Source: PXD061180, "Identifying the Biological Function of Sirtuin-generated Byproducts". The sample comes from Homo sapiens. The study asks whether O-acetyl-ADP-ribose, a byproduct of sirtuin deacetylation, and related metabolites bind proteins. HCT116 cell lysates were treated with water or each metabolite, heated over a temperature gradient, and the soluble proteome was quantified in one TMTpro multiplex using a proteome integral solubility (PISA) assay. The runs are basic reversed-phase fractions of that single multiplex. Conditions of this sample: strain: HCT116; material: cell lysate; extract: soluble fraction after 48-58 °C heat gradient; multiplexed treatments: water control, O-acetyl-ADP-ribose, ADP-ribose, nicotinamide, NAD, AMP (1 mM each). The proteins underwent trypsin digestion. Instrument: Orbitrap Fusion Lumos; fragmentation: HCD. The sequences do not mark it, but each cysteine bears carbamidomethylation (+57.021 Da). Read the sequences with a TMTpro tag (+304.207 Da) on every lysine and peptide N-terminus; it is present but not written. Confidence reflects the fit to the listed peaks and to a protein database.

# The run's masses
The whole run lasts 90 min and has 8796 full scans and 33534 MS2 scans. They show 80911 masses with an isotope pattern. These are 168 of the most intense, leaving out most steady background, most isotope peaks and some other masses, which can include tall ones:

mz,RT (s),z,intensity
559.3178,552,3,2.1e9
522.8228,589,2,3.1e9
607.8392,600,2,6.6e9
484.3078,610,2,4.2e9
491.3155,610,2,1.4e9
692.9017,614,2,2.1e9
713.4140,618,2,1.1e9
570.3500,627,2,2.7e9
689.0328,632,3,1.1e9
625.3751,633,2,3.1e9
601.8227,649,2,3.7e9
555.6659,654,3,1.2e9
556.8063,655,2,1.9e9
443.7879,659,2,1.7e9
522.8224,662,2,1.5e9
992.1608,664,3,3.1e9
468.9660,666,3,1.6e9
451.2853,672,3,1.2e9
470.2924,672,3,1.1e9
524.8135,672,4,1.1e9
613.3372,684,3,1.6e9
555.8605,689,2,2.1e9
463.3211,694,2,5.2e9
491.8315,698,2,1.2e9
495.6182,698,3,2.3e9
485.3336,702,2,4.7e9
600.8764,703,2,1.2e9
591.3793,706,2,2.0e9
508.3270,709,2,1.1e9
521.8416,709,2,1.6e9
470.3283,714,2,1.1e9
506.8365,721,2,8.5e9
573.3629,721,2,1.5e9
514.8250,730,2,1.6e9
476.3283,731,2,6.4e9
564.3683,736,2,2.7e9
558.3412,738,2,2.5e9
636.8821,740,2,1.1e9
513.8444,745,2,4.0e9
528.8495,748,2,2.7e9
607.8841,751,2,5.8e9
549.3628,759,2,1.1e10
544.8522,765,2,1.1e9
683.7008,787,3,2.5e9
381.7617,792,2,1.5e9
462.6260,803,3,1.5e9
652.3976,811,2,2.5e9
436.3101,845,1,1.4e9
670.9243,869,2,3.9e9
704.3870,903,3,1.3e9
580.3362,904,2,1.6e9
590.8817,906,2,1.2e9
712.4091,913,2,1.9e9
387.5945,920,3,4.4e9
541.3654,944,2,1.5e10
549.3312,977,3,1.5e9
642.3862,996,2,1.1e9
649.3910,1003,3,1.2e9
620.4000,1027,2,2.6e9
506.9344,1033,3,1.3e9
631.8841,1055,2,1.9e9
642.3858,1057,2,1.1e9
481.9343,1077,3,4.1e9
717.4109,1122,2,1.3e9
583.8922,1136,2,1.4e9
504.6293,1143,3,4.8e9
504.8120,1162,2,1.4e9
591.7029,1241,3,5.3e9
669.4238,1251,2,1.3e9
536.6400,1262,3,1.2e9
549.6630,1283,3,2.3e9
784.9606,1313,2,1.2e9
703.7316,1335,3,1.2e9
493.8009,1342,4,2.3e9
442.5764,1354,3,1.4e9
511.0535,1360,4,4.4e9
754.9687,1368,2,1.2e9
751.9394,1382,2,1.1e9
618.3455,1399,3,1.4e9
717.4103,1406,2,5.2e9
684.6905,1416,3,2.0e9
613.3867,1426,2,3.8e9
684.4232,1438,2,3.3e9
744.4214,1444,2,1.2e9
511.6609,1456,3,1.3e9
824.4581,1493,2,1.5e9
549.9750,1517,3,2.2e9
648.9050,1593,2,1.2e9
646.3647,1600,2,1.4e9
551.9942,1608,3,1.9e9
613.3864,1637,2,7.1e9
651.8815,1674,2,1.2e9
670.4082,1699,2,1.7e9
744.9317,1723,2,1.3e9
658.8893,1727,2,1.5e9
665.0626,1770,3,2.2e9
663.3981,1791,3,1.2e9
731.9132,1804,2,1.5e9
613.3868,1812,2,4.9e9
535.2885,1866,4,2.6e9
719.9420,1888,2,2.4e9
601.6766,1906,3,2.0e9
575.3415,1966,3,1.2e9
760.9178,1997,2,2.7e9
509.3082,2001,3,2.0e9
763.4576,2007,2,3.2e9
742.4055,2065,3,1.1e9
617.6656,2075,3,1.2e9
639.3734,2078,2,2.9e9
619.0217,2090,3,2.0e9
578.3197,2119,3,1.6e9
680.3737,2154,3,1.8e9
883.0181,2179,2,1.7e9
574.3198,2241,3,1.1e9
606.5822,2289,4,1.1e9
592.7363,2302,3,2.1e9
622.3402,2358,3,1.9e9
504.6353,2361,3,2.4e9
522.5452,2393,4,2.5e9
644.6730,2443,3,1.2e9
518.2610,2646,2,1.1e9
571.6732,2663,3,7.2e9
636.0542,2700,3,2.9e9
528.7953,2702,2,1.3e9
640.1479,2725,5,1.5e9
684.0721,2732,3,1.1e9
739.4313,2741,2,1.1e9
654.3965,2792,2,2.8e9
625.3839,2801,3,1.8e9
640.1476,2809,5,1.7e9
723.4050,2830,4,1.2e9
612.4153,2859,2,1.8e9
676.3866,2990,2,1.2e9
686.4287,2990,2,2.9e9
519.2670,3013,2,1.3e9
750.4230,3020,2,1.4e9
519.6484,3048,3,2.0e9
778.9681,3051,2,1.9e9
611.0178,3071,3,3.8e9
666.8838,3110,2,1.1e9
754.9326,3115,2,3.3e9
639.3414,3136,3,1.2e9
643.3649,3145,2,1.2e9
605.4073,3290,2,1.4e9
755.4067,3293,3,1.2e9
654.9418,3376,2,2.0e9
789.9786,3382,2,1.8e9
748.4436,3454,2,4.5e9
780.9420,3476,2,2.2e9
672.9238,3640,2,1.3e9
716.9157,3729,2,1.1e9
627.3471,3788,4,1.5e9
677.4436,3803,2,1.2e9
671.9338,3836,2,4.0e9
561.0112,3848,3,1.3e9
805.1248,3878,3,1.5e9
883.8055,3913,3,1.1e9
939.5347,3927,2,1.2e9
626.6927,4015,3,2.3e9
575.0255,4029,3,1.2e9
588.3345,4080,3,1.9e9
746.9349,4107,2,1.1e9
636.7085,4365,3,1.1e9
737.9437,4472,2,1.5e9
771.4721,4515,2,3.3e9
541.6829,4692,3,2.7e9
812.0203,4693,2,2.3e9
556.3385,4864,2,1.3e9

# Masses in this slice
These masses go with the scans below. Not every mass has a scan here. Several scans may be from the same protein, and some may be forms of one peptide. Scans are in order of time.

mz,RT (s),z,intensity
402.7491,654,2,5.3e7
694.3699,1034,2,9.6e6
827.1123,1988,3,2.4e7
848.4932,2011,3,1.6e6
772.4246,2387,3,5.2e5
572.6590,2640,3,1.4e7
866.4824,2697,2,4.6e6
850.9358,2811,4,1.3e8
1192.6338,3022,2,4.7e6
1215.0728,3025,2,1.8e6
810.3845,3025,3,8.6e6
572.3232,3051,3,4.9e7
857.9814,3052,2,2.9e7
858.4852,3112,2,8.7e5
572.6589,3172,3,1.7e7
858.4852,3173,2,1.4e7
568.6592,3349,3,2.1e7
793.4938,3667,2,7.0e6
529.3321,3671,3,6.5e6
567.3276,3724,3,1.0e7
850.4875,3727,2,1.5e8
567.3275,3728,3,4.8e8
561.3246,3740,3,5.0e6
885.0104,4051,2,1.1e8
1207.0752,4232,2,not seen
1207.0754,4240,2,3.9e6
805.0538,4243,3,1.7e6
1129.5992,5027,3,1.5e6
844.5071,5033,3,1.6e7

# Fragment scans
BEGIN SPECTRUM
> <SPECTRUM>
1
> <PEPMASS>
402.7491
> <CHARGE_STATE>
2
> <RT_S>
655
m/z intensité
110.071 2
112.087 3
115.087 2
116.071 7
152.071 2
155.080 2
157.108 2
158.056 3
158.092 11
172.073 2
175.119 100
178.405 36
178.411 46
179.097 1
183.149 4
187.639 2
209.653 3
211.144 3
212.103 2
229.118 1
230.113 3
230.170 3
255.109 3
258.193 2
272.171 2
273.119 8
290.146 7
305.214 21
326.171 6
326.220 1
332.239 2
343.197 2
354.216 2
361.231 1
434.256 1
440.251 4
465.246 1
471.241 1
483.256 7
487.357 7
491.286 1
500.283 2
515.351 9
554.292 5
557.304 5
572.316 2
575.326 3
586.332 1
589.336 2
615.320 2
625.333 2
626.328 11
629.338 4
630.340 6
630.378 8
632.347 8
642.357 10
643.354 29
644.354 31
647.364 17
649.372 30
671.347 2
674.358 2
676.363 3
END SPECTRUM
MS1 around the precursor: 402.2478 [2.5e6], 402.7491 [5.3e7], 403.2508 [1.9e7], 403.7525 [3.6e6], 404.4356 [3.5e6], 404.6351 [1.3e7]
Suggested sequence: not identified

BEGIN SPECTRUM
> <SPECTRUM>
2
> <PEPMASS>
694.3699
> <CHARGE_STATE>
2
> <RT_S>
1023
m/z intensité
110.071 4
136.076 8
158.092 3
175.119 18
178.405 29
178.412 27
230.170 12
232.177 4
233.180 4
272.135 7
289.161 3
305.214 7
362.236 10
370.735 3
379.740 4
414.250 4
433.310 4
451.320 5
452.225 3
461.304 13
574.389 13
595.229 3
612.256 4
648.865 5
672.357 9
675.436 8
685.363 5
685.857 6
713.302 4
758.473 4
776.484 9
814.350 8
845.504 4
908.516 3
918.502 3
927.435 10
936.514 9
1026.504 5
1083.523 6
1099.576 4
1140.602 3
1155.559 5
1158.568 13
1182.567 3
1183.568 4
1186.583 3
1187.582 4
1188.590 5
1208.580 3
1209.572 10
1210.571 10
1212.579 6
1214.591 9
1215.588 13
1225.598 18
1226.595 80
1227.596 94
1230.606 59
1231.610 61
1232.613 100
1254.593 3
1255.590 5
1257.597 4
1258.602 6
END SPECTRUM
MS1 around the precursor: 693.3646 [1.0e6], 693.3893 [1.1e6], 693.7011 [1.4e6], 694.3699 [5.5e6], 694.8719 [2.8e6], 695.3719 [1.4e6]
Suggested sequence: GVLTTCYNR
Confidence: 99%
Could also be: none
Protein: EARP and GARP complex-interacting protein 1 (EIPR1, Q53HC9)
Peak identities:
175.119 y1
574.389 b3
461.304 b2
927.435 y7
362.236 b1
776.484 b5
936.514 b6
675.436 b4
136.076 imm. Y
814.350 y6
272.135 y2-NH3
305.214 tag ion
685.857 precursor-NH3^2
1026.504 y8
685.363 precursor-H2O^2
713.302 y5
758.473 b5-H2O
433.310 a2
612.256 y4
1099.576 b7
452.225 y3
158.092 y1-NH3
289.161 y2
595.229 y4-NH3
908.516 a6
918.502 b6-H2O

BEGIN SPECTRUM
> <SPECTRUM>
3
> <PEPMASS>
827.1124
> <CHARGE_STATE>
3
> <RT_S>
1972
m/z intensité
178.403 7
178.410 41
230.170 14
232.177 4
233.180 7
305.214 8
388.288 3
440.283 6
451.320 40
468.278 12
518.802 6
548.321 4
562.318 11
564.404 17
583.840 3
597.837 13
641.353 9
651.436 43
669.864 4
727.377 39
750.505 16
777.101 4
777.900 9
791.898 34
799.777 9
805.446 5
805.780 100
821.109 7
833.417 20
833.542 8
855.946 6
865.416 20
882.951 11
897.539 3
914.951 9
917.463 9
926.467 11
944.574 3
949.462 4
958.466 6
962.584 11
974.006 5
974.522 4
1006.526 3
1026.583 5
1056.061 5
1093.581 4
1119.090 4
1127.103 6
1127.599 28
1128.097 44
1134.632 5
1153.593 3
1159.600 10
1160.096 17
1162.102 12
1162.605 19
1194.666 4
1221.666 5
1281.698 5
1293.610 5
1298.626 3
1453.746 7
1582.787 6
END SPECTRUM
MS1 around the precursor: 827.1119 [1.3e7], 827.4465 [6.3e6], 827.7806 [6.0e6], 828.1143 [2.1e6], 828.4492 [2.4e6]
Suggested sequence: not identified

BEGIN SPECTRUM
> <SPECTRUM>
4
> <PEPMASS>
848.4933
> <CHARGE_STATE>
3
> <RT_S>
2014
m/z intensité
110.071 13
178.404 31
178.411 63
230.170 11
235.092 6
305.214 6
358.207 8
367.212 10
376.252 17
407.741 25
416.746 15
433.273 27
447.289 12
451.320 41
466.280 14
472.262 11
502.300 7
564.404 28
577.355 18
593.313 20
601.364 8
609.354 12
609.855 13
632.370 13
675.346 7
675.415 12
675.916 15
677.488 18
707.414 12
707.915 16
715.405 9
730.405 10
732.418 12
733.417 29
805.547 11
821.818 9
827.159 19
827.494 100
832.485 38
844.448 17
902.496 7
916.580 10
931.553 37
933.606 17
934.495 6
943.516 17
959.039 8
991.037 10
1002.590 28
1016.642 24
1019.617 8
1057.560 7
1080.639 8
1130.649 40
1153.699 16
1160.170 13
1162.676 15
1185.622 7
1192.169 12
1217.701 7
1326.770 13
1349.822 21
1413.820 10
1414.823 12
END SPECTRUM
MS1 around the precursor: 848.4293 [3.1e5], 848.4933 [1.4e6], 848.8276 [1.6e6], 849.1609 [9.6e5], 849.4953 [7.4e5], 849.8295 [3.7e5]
Suggested sequence: AAGQTVVAQPVHM(ox)QQLLK
Confidence: 99%
Could also be: none
Protein: E1A-binding protein p400 (EP400, Q96L91)
Peak identities:
451.320 y1
1130.649 b9
832.485 b6
931.553 b7
733.417 b5
1002.590 b8
564.404 y2
1016.642 y6-CH4SO
1349.822 y9-CH4SO
827.159 precursor-CH4SO^3
677.488 y3
577.355 y7-CH4SO^2
933.606 y5
376.252 b1
707.915 y9^2 isotope
1153.699 y7-CH4SO
675.916 y9-CH4SO^2 isotope
609.855 y7^2 isotope
110.071 imm. H
632.370 b4
1326.770 b11
675.415 y9-CH4SO^2
1414.823 y9 isotope
707.414 y9^2
732.418 b12^2
609.354 y7^2
447.289 b2
805.547 y4
916.580 y5-NH3
1413.820 y9
715.405 b5-H2O
1080.639 y6
1217.701 y7
305.214 tag ion

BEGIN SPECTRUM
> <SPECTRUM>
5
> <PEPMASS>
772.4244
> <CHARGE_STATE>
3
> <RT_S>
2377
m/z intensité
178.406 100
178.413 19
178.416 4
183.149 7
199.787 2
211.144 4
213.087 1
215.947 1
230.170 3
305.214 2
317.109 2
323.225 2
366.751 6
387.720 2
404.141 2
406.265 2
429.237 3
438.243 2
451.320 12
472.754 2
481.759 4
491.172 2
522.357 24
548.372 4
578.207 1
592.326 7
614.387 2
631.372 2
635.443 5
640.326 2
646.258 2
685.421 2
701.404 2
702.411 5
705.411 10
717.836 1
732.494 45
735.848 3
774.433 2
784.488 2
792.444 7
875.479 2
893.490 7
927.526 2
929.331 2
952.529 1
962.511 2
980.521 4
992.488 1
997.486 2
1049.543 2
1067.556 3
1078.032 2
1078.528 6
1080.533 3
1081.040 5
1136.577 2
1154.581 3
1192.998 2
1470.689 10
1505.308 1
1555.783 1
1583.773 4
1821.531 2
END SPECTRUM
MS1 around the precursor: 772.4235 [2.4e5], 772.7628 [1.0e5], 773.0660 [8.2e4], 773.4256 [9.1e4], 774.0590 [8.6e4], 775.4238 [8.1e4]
Suggested sequence: TGELSTSSSSNDIPIAK
Confidence: 99%
Could also be: none
Protein: Colorectal mutant cancer protein (MCC, P23508)
Peak identities:
732.494 y4
522.357 y2
451.320 y1
1470.689 b12
705.411 b4
792.444 b5
592.326 b3
893.490 b6
183.149 internal IP-CO
366.751 y4^2
635.443 y3
980.521 b7
1583.773 b13
211.144 internal IP
1067.556 b8
1154.581 b9
774.433 b5-H2O
317.109 internal SND
962.511 b7-H2O
1049.543 b8-H2O
305.214 tag ion
404.141 internal SSND
875.479 b6-H2O
1136.577 b9-H2O
406.265 b1
1555.783 a13
952.529 a7

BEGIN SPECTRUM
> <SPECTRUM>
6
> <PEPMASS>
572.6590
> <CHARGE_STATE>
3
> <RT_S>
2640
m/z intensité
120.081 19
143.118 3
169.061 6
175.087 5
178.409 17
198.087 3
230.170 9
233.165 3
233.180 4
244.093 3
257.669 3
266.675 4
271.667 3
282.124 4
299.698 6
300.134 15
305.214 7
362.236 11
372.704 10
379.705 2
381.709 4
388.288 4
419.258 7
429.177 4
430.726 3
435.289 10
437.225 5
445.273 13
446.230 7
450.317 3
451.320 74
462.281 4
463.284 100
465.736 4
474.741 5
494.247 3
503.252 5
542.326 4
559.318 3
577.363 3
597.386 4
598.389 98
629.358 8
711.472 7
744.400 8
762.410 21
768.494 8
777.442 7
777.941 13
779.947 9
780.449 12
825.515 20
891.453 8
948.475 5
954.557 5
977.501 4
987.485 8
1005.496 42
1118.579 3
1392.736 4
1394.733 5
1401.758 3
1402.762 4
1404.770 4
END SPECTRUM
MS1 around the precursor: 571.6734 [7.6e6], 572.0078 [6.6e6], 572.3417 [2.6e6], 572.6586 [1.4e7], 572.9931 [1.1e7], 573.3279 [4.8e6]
Suggested sequence: GTPW(ox)EGGLFK
Confidence: 75%
Could also be: none
Protein: SUMO-conjugating enzyme UBC9 (UBE2I, P63279), if the peptide is right
Peak identities:
463.284 b2
598.389 y2
451.320 y1
1005.496 b7
762.410 b4
825.515 y5
120.081 imm. F
300.134 internal PW(ox)
445.273 b2-H2O
362.236 b1
435.289 a2
891.453 b5
768.494 y4
744.400 b4-H2O
987.485 b7-H2O
305.214 tag ion
711.472 y3
299.698 y2^2
954.557 y6
948.475 b6
977.501 a7
429.177 internal PW(ox)E
542.326 b3-H2O
244.093 internal EGG
1118.579 b8

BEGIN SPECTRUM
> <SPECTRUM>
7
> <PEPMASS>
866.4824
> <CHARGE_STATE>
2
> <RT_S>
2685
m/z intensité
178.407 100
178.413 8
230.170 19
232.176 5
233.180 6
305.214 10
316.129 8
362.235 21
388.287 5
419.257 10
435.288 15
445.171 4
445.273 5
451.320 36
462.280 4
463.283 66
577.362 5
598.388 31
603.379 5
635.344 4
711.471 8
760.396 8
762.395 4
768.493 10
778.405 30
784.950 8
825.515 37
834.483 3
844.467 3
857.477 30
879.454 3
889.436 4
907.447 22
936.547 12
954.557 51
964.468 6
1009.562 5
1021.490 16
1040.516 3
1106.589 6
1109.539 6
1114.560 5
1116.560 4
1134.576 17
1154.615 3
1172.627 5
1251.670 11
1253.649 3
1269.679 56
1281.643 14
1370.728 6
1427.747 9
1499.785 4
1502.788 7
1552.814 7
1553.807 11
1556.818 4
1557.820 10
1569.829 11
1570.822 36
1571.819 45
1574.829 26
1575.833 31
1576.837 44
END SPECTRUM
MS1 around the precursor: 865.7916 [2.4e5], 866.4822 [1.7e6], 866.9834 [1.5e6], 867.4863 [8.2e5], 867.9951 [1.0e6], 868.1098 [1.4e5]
Suggested sequence: GTPW(diox)EGGLFK
Confidence: 90%
Could also be: none
Protein: SUMO-conjugating enzyme UBC9 (UBE2I, P63279)
Peak identities:
463.283 b2
1269.679 y8
954.557 y6
825.515 y5
451.320 y1
598.388 y2
857.477 precursor-H2O^2
778.405 b4
907.447 b5
362.235 b1
1134.576 b8
1021.490 b7
435.288 a2
1281.643 b9
936.547 y6-H2O
1251.670 y8-H2O
768.493 y4
305.214 tag ion
316.129 internal PW(diox)
711.471 y3
760.396 b4-H2O
1370.728 y9
964.468 b6
1172.627 y7
445.273 b2-H2O
635.344 y8^2
445.171 internal PW(diox)E
1116.560 b8-H2O
889.436 b5-H2O
1253.649 a9
879.454 a5
1154.615 y7-H2O

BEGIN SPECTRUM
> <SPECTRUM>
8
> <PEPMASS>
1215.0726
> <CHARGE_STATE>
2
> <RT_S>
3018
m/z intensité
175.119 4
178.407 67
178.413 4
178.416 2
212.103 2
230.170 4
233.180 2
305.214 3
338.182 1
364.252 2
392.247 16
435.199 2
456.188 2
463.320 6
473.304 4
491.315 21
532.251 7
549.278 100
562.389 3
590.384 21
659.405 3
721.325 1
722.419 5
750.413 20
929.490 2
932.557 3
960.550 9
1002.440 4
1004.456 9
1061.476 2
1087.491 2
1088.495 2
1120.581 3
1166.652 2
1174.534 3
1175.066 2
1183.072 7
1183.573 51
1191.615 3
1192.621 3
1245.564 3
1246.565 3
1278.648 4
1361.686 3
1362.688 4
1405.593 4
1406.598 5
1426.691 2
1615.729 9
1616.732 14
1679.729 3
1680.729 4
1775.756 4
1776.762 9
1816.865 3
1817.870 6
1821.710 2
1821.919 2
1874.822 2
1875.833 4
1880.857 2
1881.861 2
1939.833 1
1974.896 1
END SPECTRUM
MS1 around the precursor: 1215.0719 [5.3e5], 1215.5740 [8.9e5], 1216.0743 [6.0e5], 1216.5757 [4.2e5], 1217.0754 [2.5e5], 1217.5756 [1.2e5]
Suggested sequence: SVVCPICASM(ox)PWGDPNYR
Confidence: 99%
Could also be: none
Protein: E3 ubiquitin-protein ligase RNF114 (RNF114, Q9Y508)
Peak identities:
549.278 y4
590.384 b3
491.315 b2
750.413 b4
392.247 b1
1616.732 y14-CH4SO isotope
1004.456 y8
1615.729 y14-CH4SO
960.550 b6
532.251 y4-NH3
1183.072 precursor-CH4SO^2
463.320 a2
1817.870 b14-CH4SO isotope
722.419 a4
1406.598 y12-CH4SO isotope
175.119 y1
1278.648 b9
1680.729 y14 isotope
1775.756 y15-CH4SO
473.304 b2-H2O
1405.593 y12-CH4SO
1875.833 y16-CH4SO isotope
1362.688 b10-CH4SO isotope
1246.565 y11-CH4SO isotope
1245.564 y11-CH4SO
1120.581 b7
562.389 a3
1816.865 b14-CH4SO
305.214 tag ion
932.557 a6
1361.686 b10-CH4SO
1192.621 b8 isotope
1191.615 b8
1174.534 y10-CH4SO
1679.729 y14
1874.822 y16-CH4SO
364.252 a1
1881.861 b14 isotope
456.188 internal PWGD
212.103 internal PN
1087.491 y9-CH4SO
435.199 y3-NH3
1880.857 b14
721.325 y6
338.182 y2

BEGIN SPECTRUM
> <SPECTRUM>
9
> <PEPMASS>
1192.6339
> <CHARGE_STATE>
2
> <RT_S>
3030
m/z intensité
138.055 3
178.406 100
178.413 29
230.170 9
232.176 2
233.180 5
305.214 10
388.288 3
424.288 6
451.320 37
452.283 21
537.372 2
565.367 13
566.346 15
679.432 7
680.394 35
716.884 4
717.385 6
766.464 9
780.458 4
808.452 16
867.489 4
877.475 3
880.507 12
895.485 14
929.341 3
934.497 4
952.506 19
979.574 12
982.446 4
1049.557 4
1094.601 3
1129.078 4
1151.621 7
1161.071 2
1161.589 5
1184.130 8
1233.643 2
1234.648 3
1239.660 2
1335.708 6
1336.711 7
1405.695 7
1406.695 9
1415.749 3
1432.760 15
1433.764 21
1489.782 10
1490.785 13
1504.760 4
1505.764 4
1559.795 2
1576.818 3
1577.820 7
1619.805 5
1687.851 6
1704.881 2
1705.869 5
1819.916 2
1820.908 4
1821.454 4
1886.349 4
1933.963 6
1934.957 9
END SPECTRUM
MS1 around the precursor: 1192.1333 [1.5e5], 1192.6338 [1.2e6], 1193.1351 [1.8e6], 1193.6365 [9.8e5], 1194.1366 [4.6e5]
Suggested sequence: FLDQSGPPSGDVNSLDK
Confidence: 99%
Could also be: none
Protein: A-kinase anchor protein 13 (AKAP13, Q12802)
Peak identities:
451.320 y1
680.394 b3
452.283 b1
1433.764 y11 isotope
952.506 b6
808.452 b4
1432.760 y11
566.346 y2
895.485 b5
565.367 b2
1490.785 y12 isotope
880.507 y5
979.574 y6
305.214 tag ion
1489.782 y12
1934.957 b16 isotope
766.464 y4
1406.695 b11 isotope
1184.130 precursor-NH3^2
1151.621 y8
1336.711 y10 isotope
679.432 y3
1405.695 b11
717.385 y11^2 isotope
1335.708 y10
1933.963 b16
424.288 a1
867.489 a5
1049.557 b7
1505.764 b12 isotope
1504.760 b12
934.497 b6-H2O
716.884 y11^2
780.458 a4
1576.818 y13
877.475 b5-H2O
1234.648 b9 isotope
1094.601 y7
1233.643 b9
1559.795 y13-NH3
537.372 a2
1704.881 y14

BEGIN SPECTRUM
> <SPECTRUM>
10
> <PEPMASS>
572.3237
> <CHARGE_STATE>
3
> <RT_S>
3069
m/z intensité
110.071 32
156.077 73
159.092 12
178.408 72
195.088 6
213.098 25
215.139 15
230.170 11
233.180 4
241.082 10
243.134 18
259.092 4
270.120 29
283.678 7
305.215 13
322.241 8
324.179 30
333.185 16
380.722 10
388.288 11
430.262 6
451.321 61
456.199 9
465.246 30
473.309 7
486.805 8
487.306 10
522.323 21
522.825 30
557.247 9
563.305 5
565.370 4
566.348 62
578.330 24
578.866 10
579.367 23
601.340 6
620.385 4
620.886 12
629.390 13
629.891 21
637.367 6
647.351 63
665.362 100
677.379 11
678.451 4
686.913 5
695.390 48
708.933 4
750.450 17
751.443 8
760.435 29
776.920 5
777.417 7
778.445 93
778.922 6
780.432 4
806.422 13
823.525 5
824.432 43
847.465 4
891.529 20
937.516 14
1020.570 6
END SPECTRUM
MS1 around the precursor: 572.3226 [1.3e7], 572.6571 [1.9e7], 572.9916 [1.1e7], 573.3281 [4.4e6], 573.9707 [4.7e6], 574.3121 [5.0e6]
Suggested sequence: CLSILEEDK
Confidence: 99%
Could also be: none
Protein: SUMO-conjugating enzyme UBC9 (UBE2I, P63279)
Peak identities:
665.362 b3
778.445 b4
647.351 b3-H2O
566.348 y2
451.321 y1
695.390 y3
824.432 y4
465.246 b1
760.435 b4-H2O
578.330 b2
891.529 b5
243.134 internal LE
750.450 a4
215.139 internal LE-CO
937.516 y5
305.215 tag ion
806.422 y4-H2O
677.379 y3-H2O
241.082 internal EE-H2O
283.678 y2^2
637.367 a3
1020.570 b6
259.092 internal EE

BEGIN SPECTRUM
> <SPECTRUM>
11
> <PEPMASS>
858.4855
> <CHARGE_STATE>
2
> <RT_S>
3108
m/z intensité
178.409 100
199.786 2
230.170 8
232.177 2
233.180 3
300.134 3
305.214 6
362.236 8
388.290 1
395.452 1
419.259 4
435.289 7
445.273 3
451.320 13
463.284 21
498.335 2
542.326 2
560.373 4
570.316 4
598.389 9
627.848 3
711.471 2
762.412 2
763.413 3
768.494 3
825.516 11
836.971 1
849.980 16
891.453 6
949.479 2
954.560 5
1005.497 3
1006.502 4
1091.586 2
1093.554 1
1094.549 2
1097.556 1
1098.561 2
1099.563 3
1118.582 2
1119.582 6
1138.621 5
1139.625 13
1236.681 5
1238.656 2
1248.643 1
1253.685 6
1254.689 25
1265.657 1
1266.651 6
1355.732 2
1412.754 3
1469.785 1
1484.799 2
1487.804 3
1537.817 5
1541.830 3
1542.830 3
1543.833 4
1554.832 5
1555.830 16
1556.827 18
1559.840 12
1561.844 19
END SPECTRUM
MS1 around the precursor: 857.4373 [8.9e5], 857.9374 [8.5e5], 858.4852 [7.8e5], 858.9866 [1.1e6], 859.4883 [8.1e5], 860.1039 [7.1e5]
Compared with scan 7, this peptide measures about 15.99 Da lighter. The peaks in common include that scan's b1, b2, y1, y2, y3, y4, y5 and y6. Moved by the same mass: scan 7's b4 to 762.412, b5 to 891.453, b7 to 1005.497, b8 to 1118.582, b9 to 1265.657.
Suggested sequence: GTPW(ox)EGGLFK
Confidence: 75%
Could also be: none
Protein: SUMO-conjugating enzyme UBC9 (UBE2I, P63279), if the peptide is right
Peak identities:
463.284 b2
451.320 y1
825.516 y5
598.389 y2
362.236 b1
435.289 a2
891.453 b5
1253.685 y8
305.214 tag ion
954.560 y6
1138.621 y7-H2O
1006.502 b7 isotope
1005.497 b7
768.494 y4
445.273 b2-H2O
711.471 y3
1118.582 b8
762.412 b4
542.326 b3-H2O
1265.657 b9

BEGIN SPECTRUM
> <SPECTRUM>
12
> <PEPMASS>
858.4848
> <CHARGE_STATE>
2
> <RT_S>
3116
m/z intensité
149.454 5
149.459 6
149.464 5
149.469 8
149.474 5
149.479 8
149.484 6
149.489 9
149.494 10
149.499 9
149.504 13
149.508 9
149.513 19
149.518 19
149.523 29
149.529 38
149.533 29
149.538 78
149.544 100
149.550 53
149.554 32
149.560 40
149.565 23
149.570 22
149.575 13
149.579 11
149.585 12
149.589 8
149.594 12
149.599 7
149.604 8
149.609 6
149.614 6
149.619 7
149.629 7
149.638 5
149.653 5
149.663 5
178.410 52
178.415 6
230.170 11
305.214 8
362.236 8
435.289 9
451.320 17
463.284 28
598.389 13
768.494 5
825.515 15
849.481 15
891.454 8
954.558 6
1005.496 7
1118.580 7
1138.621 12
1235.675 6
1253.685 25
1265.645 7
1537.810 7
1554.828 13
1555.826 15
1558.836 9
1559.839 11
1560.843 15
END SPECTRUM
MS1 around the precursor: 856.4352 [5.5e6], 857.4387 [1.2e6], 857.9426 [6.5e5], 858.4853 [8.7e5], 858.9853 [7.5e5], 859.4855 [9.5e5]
Compared with scan 7, this peptide measures about 16.00 Da lighter. The peaks in common include that scan's b1, b2, y1, y2, y4, y5 and y6. Shifted by that mass: scan 7's b5 to 891.454, b7 to 1005.496, b8 to 1118.580, b9 to 1265.645, y8 to 1253.685.
Suggested sequence: GTPW(ox)EGGLFK
Confidence: 70%
Could also be: none
Protein: SUMO-conjugating enzyme UBC9 (UBE2I, P63279), if the peptide is right
Peak identities:
463.284 b2
1253.685 y8
451.320 y1
825.515 y5
849.481 precursor-H2O^2
598.389 y2
1138.621 y7-H2O
435.289 a2
305.214 tag ion
891.454 b5
362.236 b1
1118.580 b8
1265.645 b9
1005.496 b7
954.558 y6
1235.675 y8-H2O
768.494 y4

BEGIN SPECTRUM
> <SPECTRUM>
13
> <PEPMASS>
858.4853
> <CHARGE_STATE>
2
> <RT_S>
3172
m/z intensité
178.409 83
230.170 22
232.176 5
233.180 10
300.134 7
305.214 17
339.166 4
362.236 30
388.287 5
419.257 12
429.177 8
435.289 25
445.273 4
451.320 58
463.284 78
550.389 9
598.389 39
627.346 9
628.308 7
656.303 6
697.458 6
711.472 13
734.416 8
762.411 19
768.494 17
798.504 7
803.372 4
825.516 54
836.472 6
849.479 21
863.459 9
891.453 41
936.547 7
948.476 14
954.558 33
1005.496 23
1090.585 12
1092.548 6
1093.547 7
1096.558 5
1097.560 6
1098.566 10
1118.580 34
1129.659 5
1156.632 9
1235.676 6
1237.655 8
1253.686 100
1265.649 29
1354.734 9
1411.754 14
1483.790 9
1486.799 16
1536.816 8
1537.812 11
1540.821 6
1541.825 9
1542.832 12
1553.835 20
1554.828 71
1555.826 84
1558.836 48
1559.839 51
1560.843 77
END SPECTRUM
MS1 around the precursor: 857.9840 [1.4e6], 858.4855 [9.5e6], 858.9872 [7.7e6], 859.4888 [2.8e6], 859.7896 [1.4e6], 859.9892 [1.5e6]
Against scan 7, this peptide measures about 15.99 Da lighter. The peaks in common include scan 7's b1, b2, y1, y2, y3, y4, y5 and y6. Shifted by that mass: scan 7's b4 to 762.411, b5 to 891.453, b6 to 948.476, b7 to 1005.496, b8 to 1118.580.
Suggested sequence: GTPW(ox)EGGLFK
Confidence: 75%
Could also be: none
Protein: SUMO-conjugating enzyme UBC9 (UBE2I, P63279), if the peptide is right
Peak identities:
1253.686 y8
463.284 b2
451.320 y1
825.516 y5
891.453 b5
598.389 y2
1118.580 b8
954.558 y6
362.236 b1
1265.649 b9
435.289 a2
1005.496 b7
849.479 precursor-H2O^2
762.411 b4
305.214 tag ion
768.494 y4
948.476 b6
711.472 y3
1090.585 a8
863.459 a5
627.346 y8^2
1354.734 y9
1156.632 y7
734.416 a4
429.177 internal PW(ox)E
1237.655 a9
300.134 internal PW(ox)
936.547 y6-H2O
1235.676 y8-H2O
656.303 internal PW(ox)EGGL
445.273 b2-H2O

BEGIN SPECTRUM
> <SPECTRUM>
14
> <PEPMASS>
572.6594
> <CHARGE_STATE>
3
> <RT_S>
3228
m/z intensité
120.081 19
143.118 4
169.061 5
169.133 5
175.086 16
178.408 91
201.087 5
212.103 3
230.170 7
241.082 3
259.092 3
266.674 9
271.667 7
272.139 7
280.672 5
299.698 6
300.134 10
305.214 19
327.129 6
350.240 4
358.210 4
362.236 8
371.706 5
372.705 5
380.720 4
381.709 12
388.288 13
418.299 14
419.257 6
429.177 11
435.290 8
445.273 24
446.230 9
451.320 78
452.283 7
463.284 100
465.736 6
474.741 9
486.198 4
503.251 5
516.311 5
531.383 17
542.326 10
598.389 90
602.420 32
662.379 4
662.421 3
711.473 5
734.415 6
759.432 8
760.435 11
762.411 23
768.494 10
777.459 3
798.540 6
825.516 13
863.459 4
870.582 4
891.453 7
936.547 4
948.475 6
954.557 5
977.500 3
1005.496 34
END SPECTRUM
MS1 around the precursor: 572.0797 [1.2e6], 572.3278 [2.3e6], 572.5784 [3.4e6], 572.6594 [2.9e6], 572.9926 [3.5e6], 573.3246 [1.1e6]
Relative to scan 7, the neutral mass is about 15.99 Da lighter. The peaks in common include that scan's b1, b2, y1, y2, y3, y4, y5 and y6. Moved by the same mass: that scan's b4 to 762.411, b5 to 891.453, b6 to 948.475, b7 to 1005.496.
Suggested sequence: GTPW(ox)EGGLFK
Confidence: 75%
Could also be: none
Protein: SUMO-conjugating enzyme UBC9 (UBE2I, P63279), if the peptide is right
Peak identities:
463.284 b2
598.389 y2
451.320 y1
1005.496 b7
445.273 b2-H2O
762.411 b4
305.214 tag ion
120.081 imm. F
825.516 y5
429.177 internal PW(ox)E
768.494 y4
542.326 b3-H2O
300.134 internal PW(ox)
362.236 b1
435.290 a2
272.139 internal PW(ox)-CO
891.453 b5
948.475 b6
299.698 y2^2
734.415 a4
711.473 y3
954.557 y6
486.198 internal PW(ox)EG
936.547 y6-H2O
863.459 a5
977.500 a7

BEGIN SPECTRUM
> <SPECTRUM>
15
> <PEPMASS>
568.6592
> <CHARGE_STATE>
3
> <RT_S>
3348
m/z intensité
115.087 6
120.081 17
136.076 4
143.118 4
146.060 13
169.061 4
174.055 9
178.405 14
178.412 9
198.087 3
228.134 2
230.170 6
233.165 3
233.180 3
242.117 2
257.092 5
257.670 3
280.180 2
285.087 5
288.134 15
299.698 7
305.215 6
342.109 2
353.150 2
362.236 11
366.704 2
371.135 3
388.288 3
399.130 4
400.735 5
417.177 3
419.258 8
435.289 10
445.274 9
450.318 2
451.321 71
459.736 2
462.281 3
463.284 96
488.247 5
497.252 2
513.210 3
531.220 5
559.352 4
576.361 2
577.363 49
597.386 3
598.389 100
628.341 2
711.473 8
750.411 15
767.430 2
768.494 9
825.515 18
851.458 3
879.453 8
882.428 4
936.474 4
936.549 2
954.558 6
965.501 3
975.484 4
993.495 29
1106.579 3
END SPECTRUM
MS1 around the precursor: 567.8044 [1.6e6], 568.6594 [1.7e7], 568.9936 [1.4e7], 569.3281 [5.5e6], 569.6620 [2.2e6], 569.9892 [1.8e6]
Against scan 7, the neutral mass is about 27.99 Da lighter. Shared peaks include scan 7's b1, b2, y1, y2, y3, y4, y5 and y6. Moved by the same mass: that scan's b4 to 750.411, b5 to 879.453, b6 to 936.474, b7 to 993.495, b8 to 1106.579.
Suggested sequence: GTPW(kyn)EGGLFK
Confidence: 90%
Could also be: none
Protein: SUMO-conjugating enzyme UBC9 (UBE2I, P63279)
Peak identities:
598.389 y2
463.284 b2
451.321 y1
993.495 b7
825.515 y5
120.081 imm. F
750.411 b4
288.134 internal PW(kyn)
362.236 b1
435.289 a2
768.494 y4
445.274 b2-H2O
711.473 y3
879.453 b5
299.698 y2^2
305.215 tag ion
954.558 y6
531.220 internal PW(kyn)EGG
975.484 b7-H2O
936.474 b6
965.501 a7
417.177 internal PW(kyn)E
851.458 a5
1106.579 b8
936.549 y6-H2O
228.134 internal GGL

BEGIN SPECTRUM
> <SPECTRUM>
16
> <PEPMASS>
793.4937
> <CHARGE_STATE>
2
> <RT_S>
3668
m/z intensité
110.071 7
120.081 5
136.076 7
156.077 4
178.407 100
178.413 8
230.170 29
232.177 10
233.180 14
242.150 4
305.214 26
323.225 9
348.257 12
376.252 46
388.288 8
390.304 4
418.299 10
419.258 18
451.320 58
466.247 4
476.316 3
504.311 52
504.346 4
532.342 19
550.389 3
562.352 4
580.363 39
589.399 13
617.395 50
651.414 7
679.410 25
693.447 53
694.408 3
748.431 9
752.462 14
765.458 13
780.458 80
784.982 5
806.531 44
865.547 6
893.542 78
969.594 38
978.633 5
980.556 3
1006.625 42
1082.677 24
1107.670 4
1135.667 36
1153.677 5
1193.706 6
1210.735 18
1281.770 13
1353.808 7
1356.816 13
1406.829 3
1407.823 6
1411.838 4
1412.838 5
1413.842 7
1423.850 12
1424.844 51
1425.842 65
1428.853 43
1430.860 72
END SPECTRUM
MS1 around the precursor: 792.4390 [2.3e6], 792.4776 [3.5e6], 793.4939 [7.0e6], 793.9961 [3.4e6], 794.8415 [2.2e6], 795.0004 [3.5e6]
Suggested sequence: AQLYLLEK
Confidence: 99%
Could also be: none
Protein: Colorectal mutant cancer protein (MCC, P23508)
Peak identities:
780.458 b4
893.542 b5
451.320 y1
693.447 y3
504.311 b2
617.395 b3
376.252 b1
806.531 y4
1006.625 b6
580.363 y2
969.594 y5
1135.667 b7
305.214 tag ion
1082.677 y6
1210.735 y7
752.462 a4
589.399 a3
348.257 a1
136.076 imm. Y
865.547 a5
1193.706 y7-NH3
784.982 precursor-NH3^2
978.633 a6
1107.670 a7
242.150 internal QL
562.352 y2-H2O
476.316 a2

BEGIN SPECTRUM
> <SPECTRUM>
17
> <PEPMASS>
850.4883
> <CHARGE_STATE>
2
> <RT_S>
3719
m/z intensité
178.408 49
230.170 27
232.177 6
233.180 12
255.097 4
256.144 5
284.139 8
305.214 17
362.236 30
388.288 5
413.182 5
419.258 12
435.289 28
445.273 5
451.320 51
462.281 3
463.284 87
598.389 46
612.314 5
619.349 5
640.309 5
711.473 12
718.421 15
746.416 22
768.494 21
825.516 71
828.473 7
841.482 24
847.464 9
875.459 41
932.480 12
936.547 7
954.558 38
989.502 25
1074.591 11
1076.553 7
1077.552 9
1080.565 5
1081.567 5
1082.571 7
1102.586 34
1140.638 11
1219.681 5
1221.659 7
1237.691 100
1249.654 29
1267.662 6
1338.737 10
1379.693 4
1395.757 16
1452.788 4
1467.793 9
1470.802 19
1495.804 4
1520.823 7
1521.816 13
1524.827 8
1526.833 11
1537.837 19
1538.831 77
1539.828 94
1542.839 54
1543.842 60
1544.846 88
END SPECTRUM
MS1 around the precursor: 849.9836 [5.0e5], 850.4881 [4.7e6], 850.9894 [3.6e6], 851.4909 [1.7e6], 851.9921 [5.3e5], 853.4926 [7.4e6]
Relative to scan 15, this peptide measures about 3.99 Da lighter. Shared peaks include scan 15's b1, b2, y1, y2, y3, y4, y5 and y6. Shifted by that mass: scan 15's b4 to 746.416, b5 to 875.459, b6 to 932.480, b7 to 989.502, b8 to 1102.586.
Suggested sequence: GTPWEGGLFK
Confidence: 99%
Could also be: none
Protein: SUMO-conjugating enzyme UBC9 (UBE2I, P63279)
Peak identities:
1237.691 y8
463.284 b2
825.516 y5
451.320 y1
598.389 y2
875.459 b5
954.558 y6
1102.586 b8
362.236 b1
1249.654 b9
435.289 a2
989.502 b7
841.482 precursor-H2O^2
746.416 b4
768.494 y4
305.214 tag ion
718.421 a4
711.473 y3
932.480 b6
1140.638 y7
1074.591 a8
1338.737 y9
847.464 a5
284.139 internal PW
1221.659 a9
936.547 y6-H2O
413.182 internal PWE
619.349 y8^2
1219.681 y8-H2O
445.273 b2-H2O
640.309 internal PWEGGL
256.144 internal PW-CO

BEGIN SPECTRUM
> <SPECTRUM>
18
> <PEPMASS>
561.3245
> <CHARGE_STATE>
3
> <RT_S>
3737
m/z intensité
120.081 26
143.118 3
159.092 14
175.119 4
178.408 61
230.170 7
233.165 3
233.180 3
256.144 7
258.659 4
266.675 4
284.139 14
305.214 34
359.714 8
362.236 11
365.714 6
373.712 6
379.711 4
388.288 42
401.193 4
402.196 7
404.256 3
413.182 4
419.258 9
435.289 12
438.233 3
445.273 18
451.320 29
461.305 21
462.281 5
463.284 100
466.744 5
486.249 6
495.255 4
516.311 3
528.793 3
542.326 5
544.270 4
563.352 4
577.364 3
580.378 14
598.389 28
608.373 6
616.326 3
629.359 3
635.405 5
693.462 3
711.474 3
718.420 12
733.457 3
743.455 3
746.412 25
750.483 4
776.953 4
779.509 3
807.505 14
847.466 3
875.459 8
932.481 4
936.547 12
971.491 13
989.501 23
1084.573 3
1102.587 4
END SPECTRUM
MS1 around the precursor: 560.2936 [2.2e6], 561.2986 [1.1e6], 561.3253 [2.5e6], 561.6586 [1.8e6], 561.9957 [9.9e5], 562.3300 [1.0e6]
Suggested sequence: no confident match

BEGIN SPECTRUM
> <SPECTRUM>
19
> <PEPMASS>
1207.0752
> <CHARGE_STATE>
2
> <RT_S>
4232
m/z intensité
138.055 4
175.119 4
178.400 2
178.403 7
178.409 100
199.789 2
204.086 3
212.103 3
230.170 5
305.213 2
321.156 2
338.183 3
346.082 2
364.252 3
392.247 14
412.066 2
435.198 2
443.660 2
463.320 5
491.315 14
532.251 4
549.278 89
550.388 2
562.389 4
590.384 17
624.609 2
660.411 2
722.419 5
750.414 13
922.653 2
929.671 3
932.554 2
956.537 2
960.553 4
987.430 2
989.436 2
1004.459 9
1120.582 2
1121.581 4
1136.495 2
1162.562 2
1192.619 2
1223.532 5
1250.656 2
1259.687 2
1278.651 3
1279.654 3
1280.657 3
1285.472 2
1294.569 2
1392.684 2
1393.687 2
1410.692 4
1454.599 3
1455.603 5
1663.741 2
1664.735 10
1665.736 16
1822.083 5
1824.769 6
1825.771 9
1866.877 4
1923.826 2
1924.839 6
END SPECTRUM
Against scan 8, this peptide measures about 15.99 Da lighter. Shared peaks include that scan's b4, b6, b7, b9, y1, y2, y4 and y8. Moved by the same mass: that scan's y14 to 1663.741.
Suggested sequence: SVVCPICASMPWGDPNYR
Confidence: 99%
Could also be: none
Protein: E3 ubiquitin-protein ligase RNF114 (RNF114, Q9Y508)
Peak identities:
549.278 y4
590.384 b3
392.247 b1
491.315 b2
750.414 b4
1004.459 y8
722.419 a4
463.320 a2
562.389 a3
960.553 b6
532.251 y4-NH3
175.119 y1
1280.657 b9 2nd isotope
1279.654 b9 isotope
212.103 internal PN
1278.651 b9
338.183 y2
364.252 a1
987.430 y8-NH3
1120.582 b7
1663.741 y14
305.213 tag ion
435.198 y3-NH3
932.554 a6
1250.656 a9
321.156 y2-NH3

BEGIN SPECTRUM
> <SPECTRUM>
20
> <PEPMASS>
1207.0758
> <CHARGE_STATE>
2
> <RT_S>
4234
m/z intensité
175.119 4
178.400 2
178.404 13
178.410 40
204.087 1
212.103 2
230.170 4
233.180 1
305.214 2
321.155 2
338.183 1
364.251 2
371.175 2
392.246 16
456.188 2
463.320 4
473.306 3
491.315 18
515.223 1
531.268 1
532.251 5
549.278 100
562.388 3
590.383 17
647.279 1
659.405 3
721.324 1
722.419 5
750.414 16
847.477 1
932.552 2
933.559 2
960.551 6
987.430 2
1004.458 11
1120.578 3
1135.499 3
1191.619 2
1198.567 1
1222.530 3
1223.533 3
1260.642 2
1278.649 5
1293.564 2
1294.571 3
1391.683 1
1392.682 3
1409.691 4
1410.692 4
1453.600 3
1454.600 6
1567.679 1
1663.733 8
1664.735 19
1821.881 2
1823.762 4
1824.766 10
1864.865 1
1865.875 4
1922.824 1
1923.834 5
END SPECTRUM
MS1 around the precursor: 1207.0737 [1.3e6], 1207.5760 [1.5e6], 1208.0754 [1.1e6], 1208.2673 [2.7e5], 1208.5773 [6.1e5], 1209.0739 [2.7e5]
The same precursor as scan 19 and at about the same time. The peaks in common include scan 19's b6, b7, b9, y1, y2, y4, y8 and y14.
Suggested sequence: SVVCPICASMPWGDPNYR
Confidence: 99%
Could also be: none
Protein: E3 ubiquitin-protein ligase RNF114 (RNF114, Q9Y508)
Peak identities:
549.278 y4
491.315 b2
590.383 b3
392.246 b1
750.414 b4
1004.458 y8
1663.733 y14
960.551 b6
532.251 y4-NH3
722.419 a4
1278.649 b9
1410.692 b10 isotope
463.320 a2
1823.762 y15
175.119 y1
1409.691 b10
1223.533 y10 isotope
1222.530 y10
562.388 a3
473.306 b2-H2O
1135.499 y9
1294.571 y11 isotope
1120.578 b7
1453.600 y12
305.214 tag ion
1293.564 y11
371.175 internal CPI
456.188 internal PWGD
1191.619 b8
364.251 a1
1260.642 b9-H2O
987.430 y8-NH3
932.552 a6
212.103 internal PN
321.155 y2-NH3
1391.683 b10-H2O
531.268 y4-H2O
721.324 y6
338.183 y2
1922.824 y16
1198.567 precursor-NH3^2
1864.865 b14

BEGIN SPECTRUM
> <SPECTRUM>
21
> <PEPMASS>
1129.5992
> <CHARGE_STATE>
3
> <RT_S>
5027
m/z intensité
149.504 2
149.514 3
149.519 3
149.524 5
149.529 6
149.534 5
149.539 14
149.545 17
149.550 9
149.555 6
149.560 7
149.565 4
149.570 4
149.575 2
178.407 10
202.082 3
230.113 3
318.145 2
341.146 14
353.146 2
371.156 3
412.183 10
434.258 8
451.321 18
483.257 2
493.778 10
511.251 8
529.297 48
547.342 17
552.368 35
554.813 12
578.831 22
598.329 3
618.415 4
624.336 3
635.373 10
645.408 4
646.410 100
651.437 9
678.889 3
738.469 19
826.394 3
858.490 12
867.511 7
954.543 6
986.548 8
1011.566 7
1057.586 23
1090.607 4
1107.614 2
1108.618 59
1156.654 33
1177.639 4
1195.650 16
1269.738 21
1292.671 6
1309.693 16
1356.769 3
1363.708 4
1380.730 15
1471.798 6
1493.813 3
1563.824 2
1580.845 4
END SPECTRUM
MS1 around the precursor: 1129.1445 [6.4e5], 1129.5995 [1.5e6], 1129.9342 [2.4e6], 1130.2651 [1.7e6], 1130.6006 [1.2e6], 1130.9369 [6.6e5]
Suggested sequence: ELVPDQAVISDSTFSLANSPGSESVTK
Confidence: 99%
Could also be: none
Protein: A-kinase anchor protein 13 (AKAP13, Q12802)
Peak identities:
646.410 b3
1108.618 y8
552.368 y2
1156.654 b8
1057.586 b7
1269.738 b9
738.469 y4
451.321 y1
547.342 b2
1309.693 y10
1195.650 y9
1380.730 y11
341.146 internal PDQ
554.813 y8^2
858.490 b5
412.183 internal PDQA
651.437 y3
434.258 b1
986.548 b6
511.251 internal PDQAV
1011.566 y7
867.511 y5
954.543 y6
1292.671 y10-NH3
1471.798 b11
1363.708 y11-NH3
618.415 a3
1580.845 y13
1177.639 y9-H2O
1090.607 y8-H2O
371.156 internal PGSE
624.336 internal PDQAVI
1493.813 y12
202.082 internal NS
1356.769 b10
598.329 y9^2
1563.824 y13-NH3

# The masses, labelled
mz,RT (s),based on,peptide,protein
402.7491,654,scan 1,unknown,-
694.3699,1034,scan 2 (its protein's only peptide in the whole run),GVLTTCYNR,EIPR1 (rests on one peptide)
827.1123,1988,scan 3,unknown,-
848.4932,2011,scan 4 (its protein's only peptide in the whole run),AAGQTVVAQPVHM(ox)QQLLK,EP400 (rests on one peptide)
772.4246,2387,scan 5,TGELSTSSSSNDIPIAK,MCC
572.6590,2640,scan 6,GTPW(ox)EGGLFK (uncertain),"UBE2I, if the peptide is right"
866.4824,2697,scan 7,GTPW(diox)EGGLFK,UBE2I
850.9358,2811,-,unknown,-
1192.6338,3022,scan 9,FLDQSGPPSGDVNSLDK,AKAP13
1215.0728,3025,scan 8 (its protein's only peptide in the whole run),SVVCPICASM(ox)PWGDPNYR,RNF114 (rests on one peptide)
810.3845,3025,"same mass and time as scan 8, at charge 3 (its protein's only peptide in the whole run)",SVVCPICASM(ox)PWGDPNYR,RNF114 (rests on one peptide)
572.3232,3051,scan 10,CLSILEEDK,UBE2I
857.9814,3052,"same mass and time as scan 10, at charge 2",CLSILEEDK,UBE2I
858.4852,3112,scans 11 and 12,GTPW(ox)EGGLFK (uncertain),"UBE2I, if the peptide is right"
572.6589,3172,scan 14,GTPW(ox)EGGLFK (uncertain),"UBE2I, if the peptide is right"
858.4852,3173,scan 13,GTPW(ox)EGGLFK (uncertain),"UBE2I, if the peptide is right"
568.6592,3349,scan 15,GTPW(kyn)EGGLFK,UBE2I
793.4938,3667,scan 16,AQLYLLEK,MCC
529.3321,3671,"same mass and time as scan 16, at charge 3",AQLYLLEK,MCC
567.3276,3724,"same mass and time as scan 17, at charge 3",GTPWEGGLFK,UBE2I
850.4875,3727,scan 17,GTPWEGGLFK,UBE2I
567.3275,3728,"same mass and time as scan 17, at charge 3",GTPWEGGLFK,UBE2I
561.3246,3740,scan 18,unknown,-
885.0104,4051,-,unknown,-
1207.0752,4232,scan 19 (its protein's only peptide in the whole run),SVVCPICASMPWGDPNYR,RNF114 (rests on one peptide)
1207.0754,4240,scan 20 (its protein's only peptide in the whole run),SVVCPICASMPWGDPNYR,RNF114 (rests on one peptide)
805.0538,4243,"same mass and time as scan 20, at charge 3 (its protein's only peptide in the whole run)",SVVCPICASMPWGDPNYR,RNF114 (rests on one peptide)
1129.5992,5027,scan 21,ELVPDQAVISDSTFSLANSPGSESVTK,AKAP13
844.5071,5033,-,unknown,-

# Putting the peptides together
- Scans 5 and 16: 2 peptides of Colorectal mutant cancer protein (MCC, P23508). These scans cover residues 309-325 and 634-641 of its 829 residues.
- Scans 7, 10, 15 and 17: 2 peptides of SUMO-conjugating enzyme UBC9 (UBE2I, P63279). These scans cover residues 50-59 and 93-101 of its 158 residues. Scans 6, 11, 12, 13 and 14 may belong here too.
- Scans 9 and 21: 2 peptides of A-kinase anchor protein 13 (AKAP13, Q12802). These scans cover residues 118-134 and 772-798 of its 2813 residues.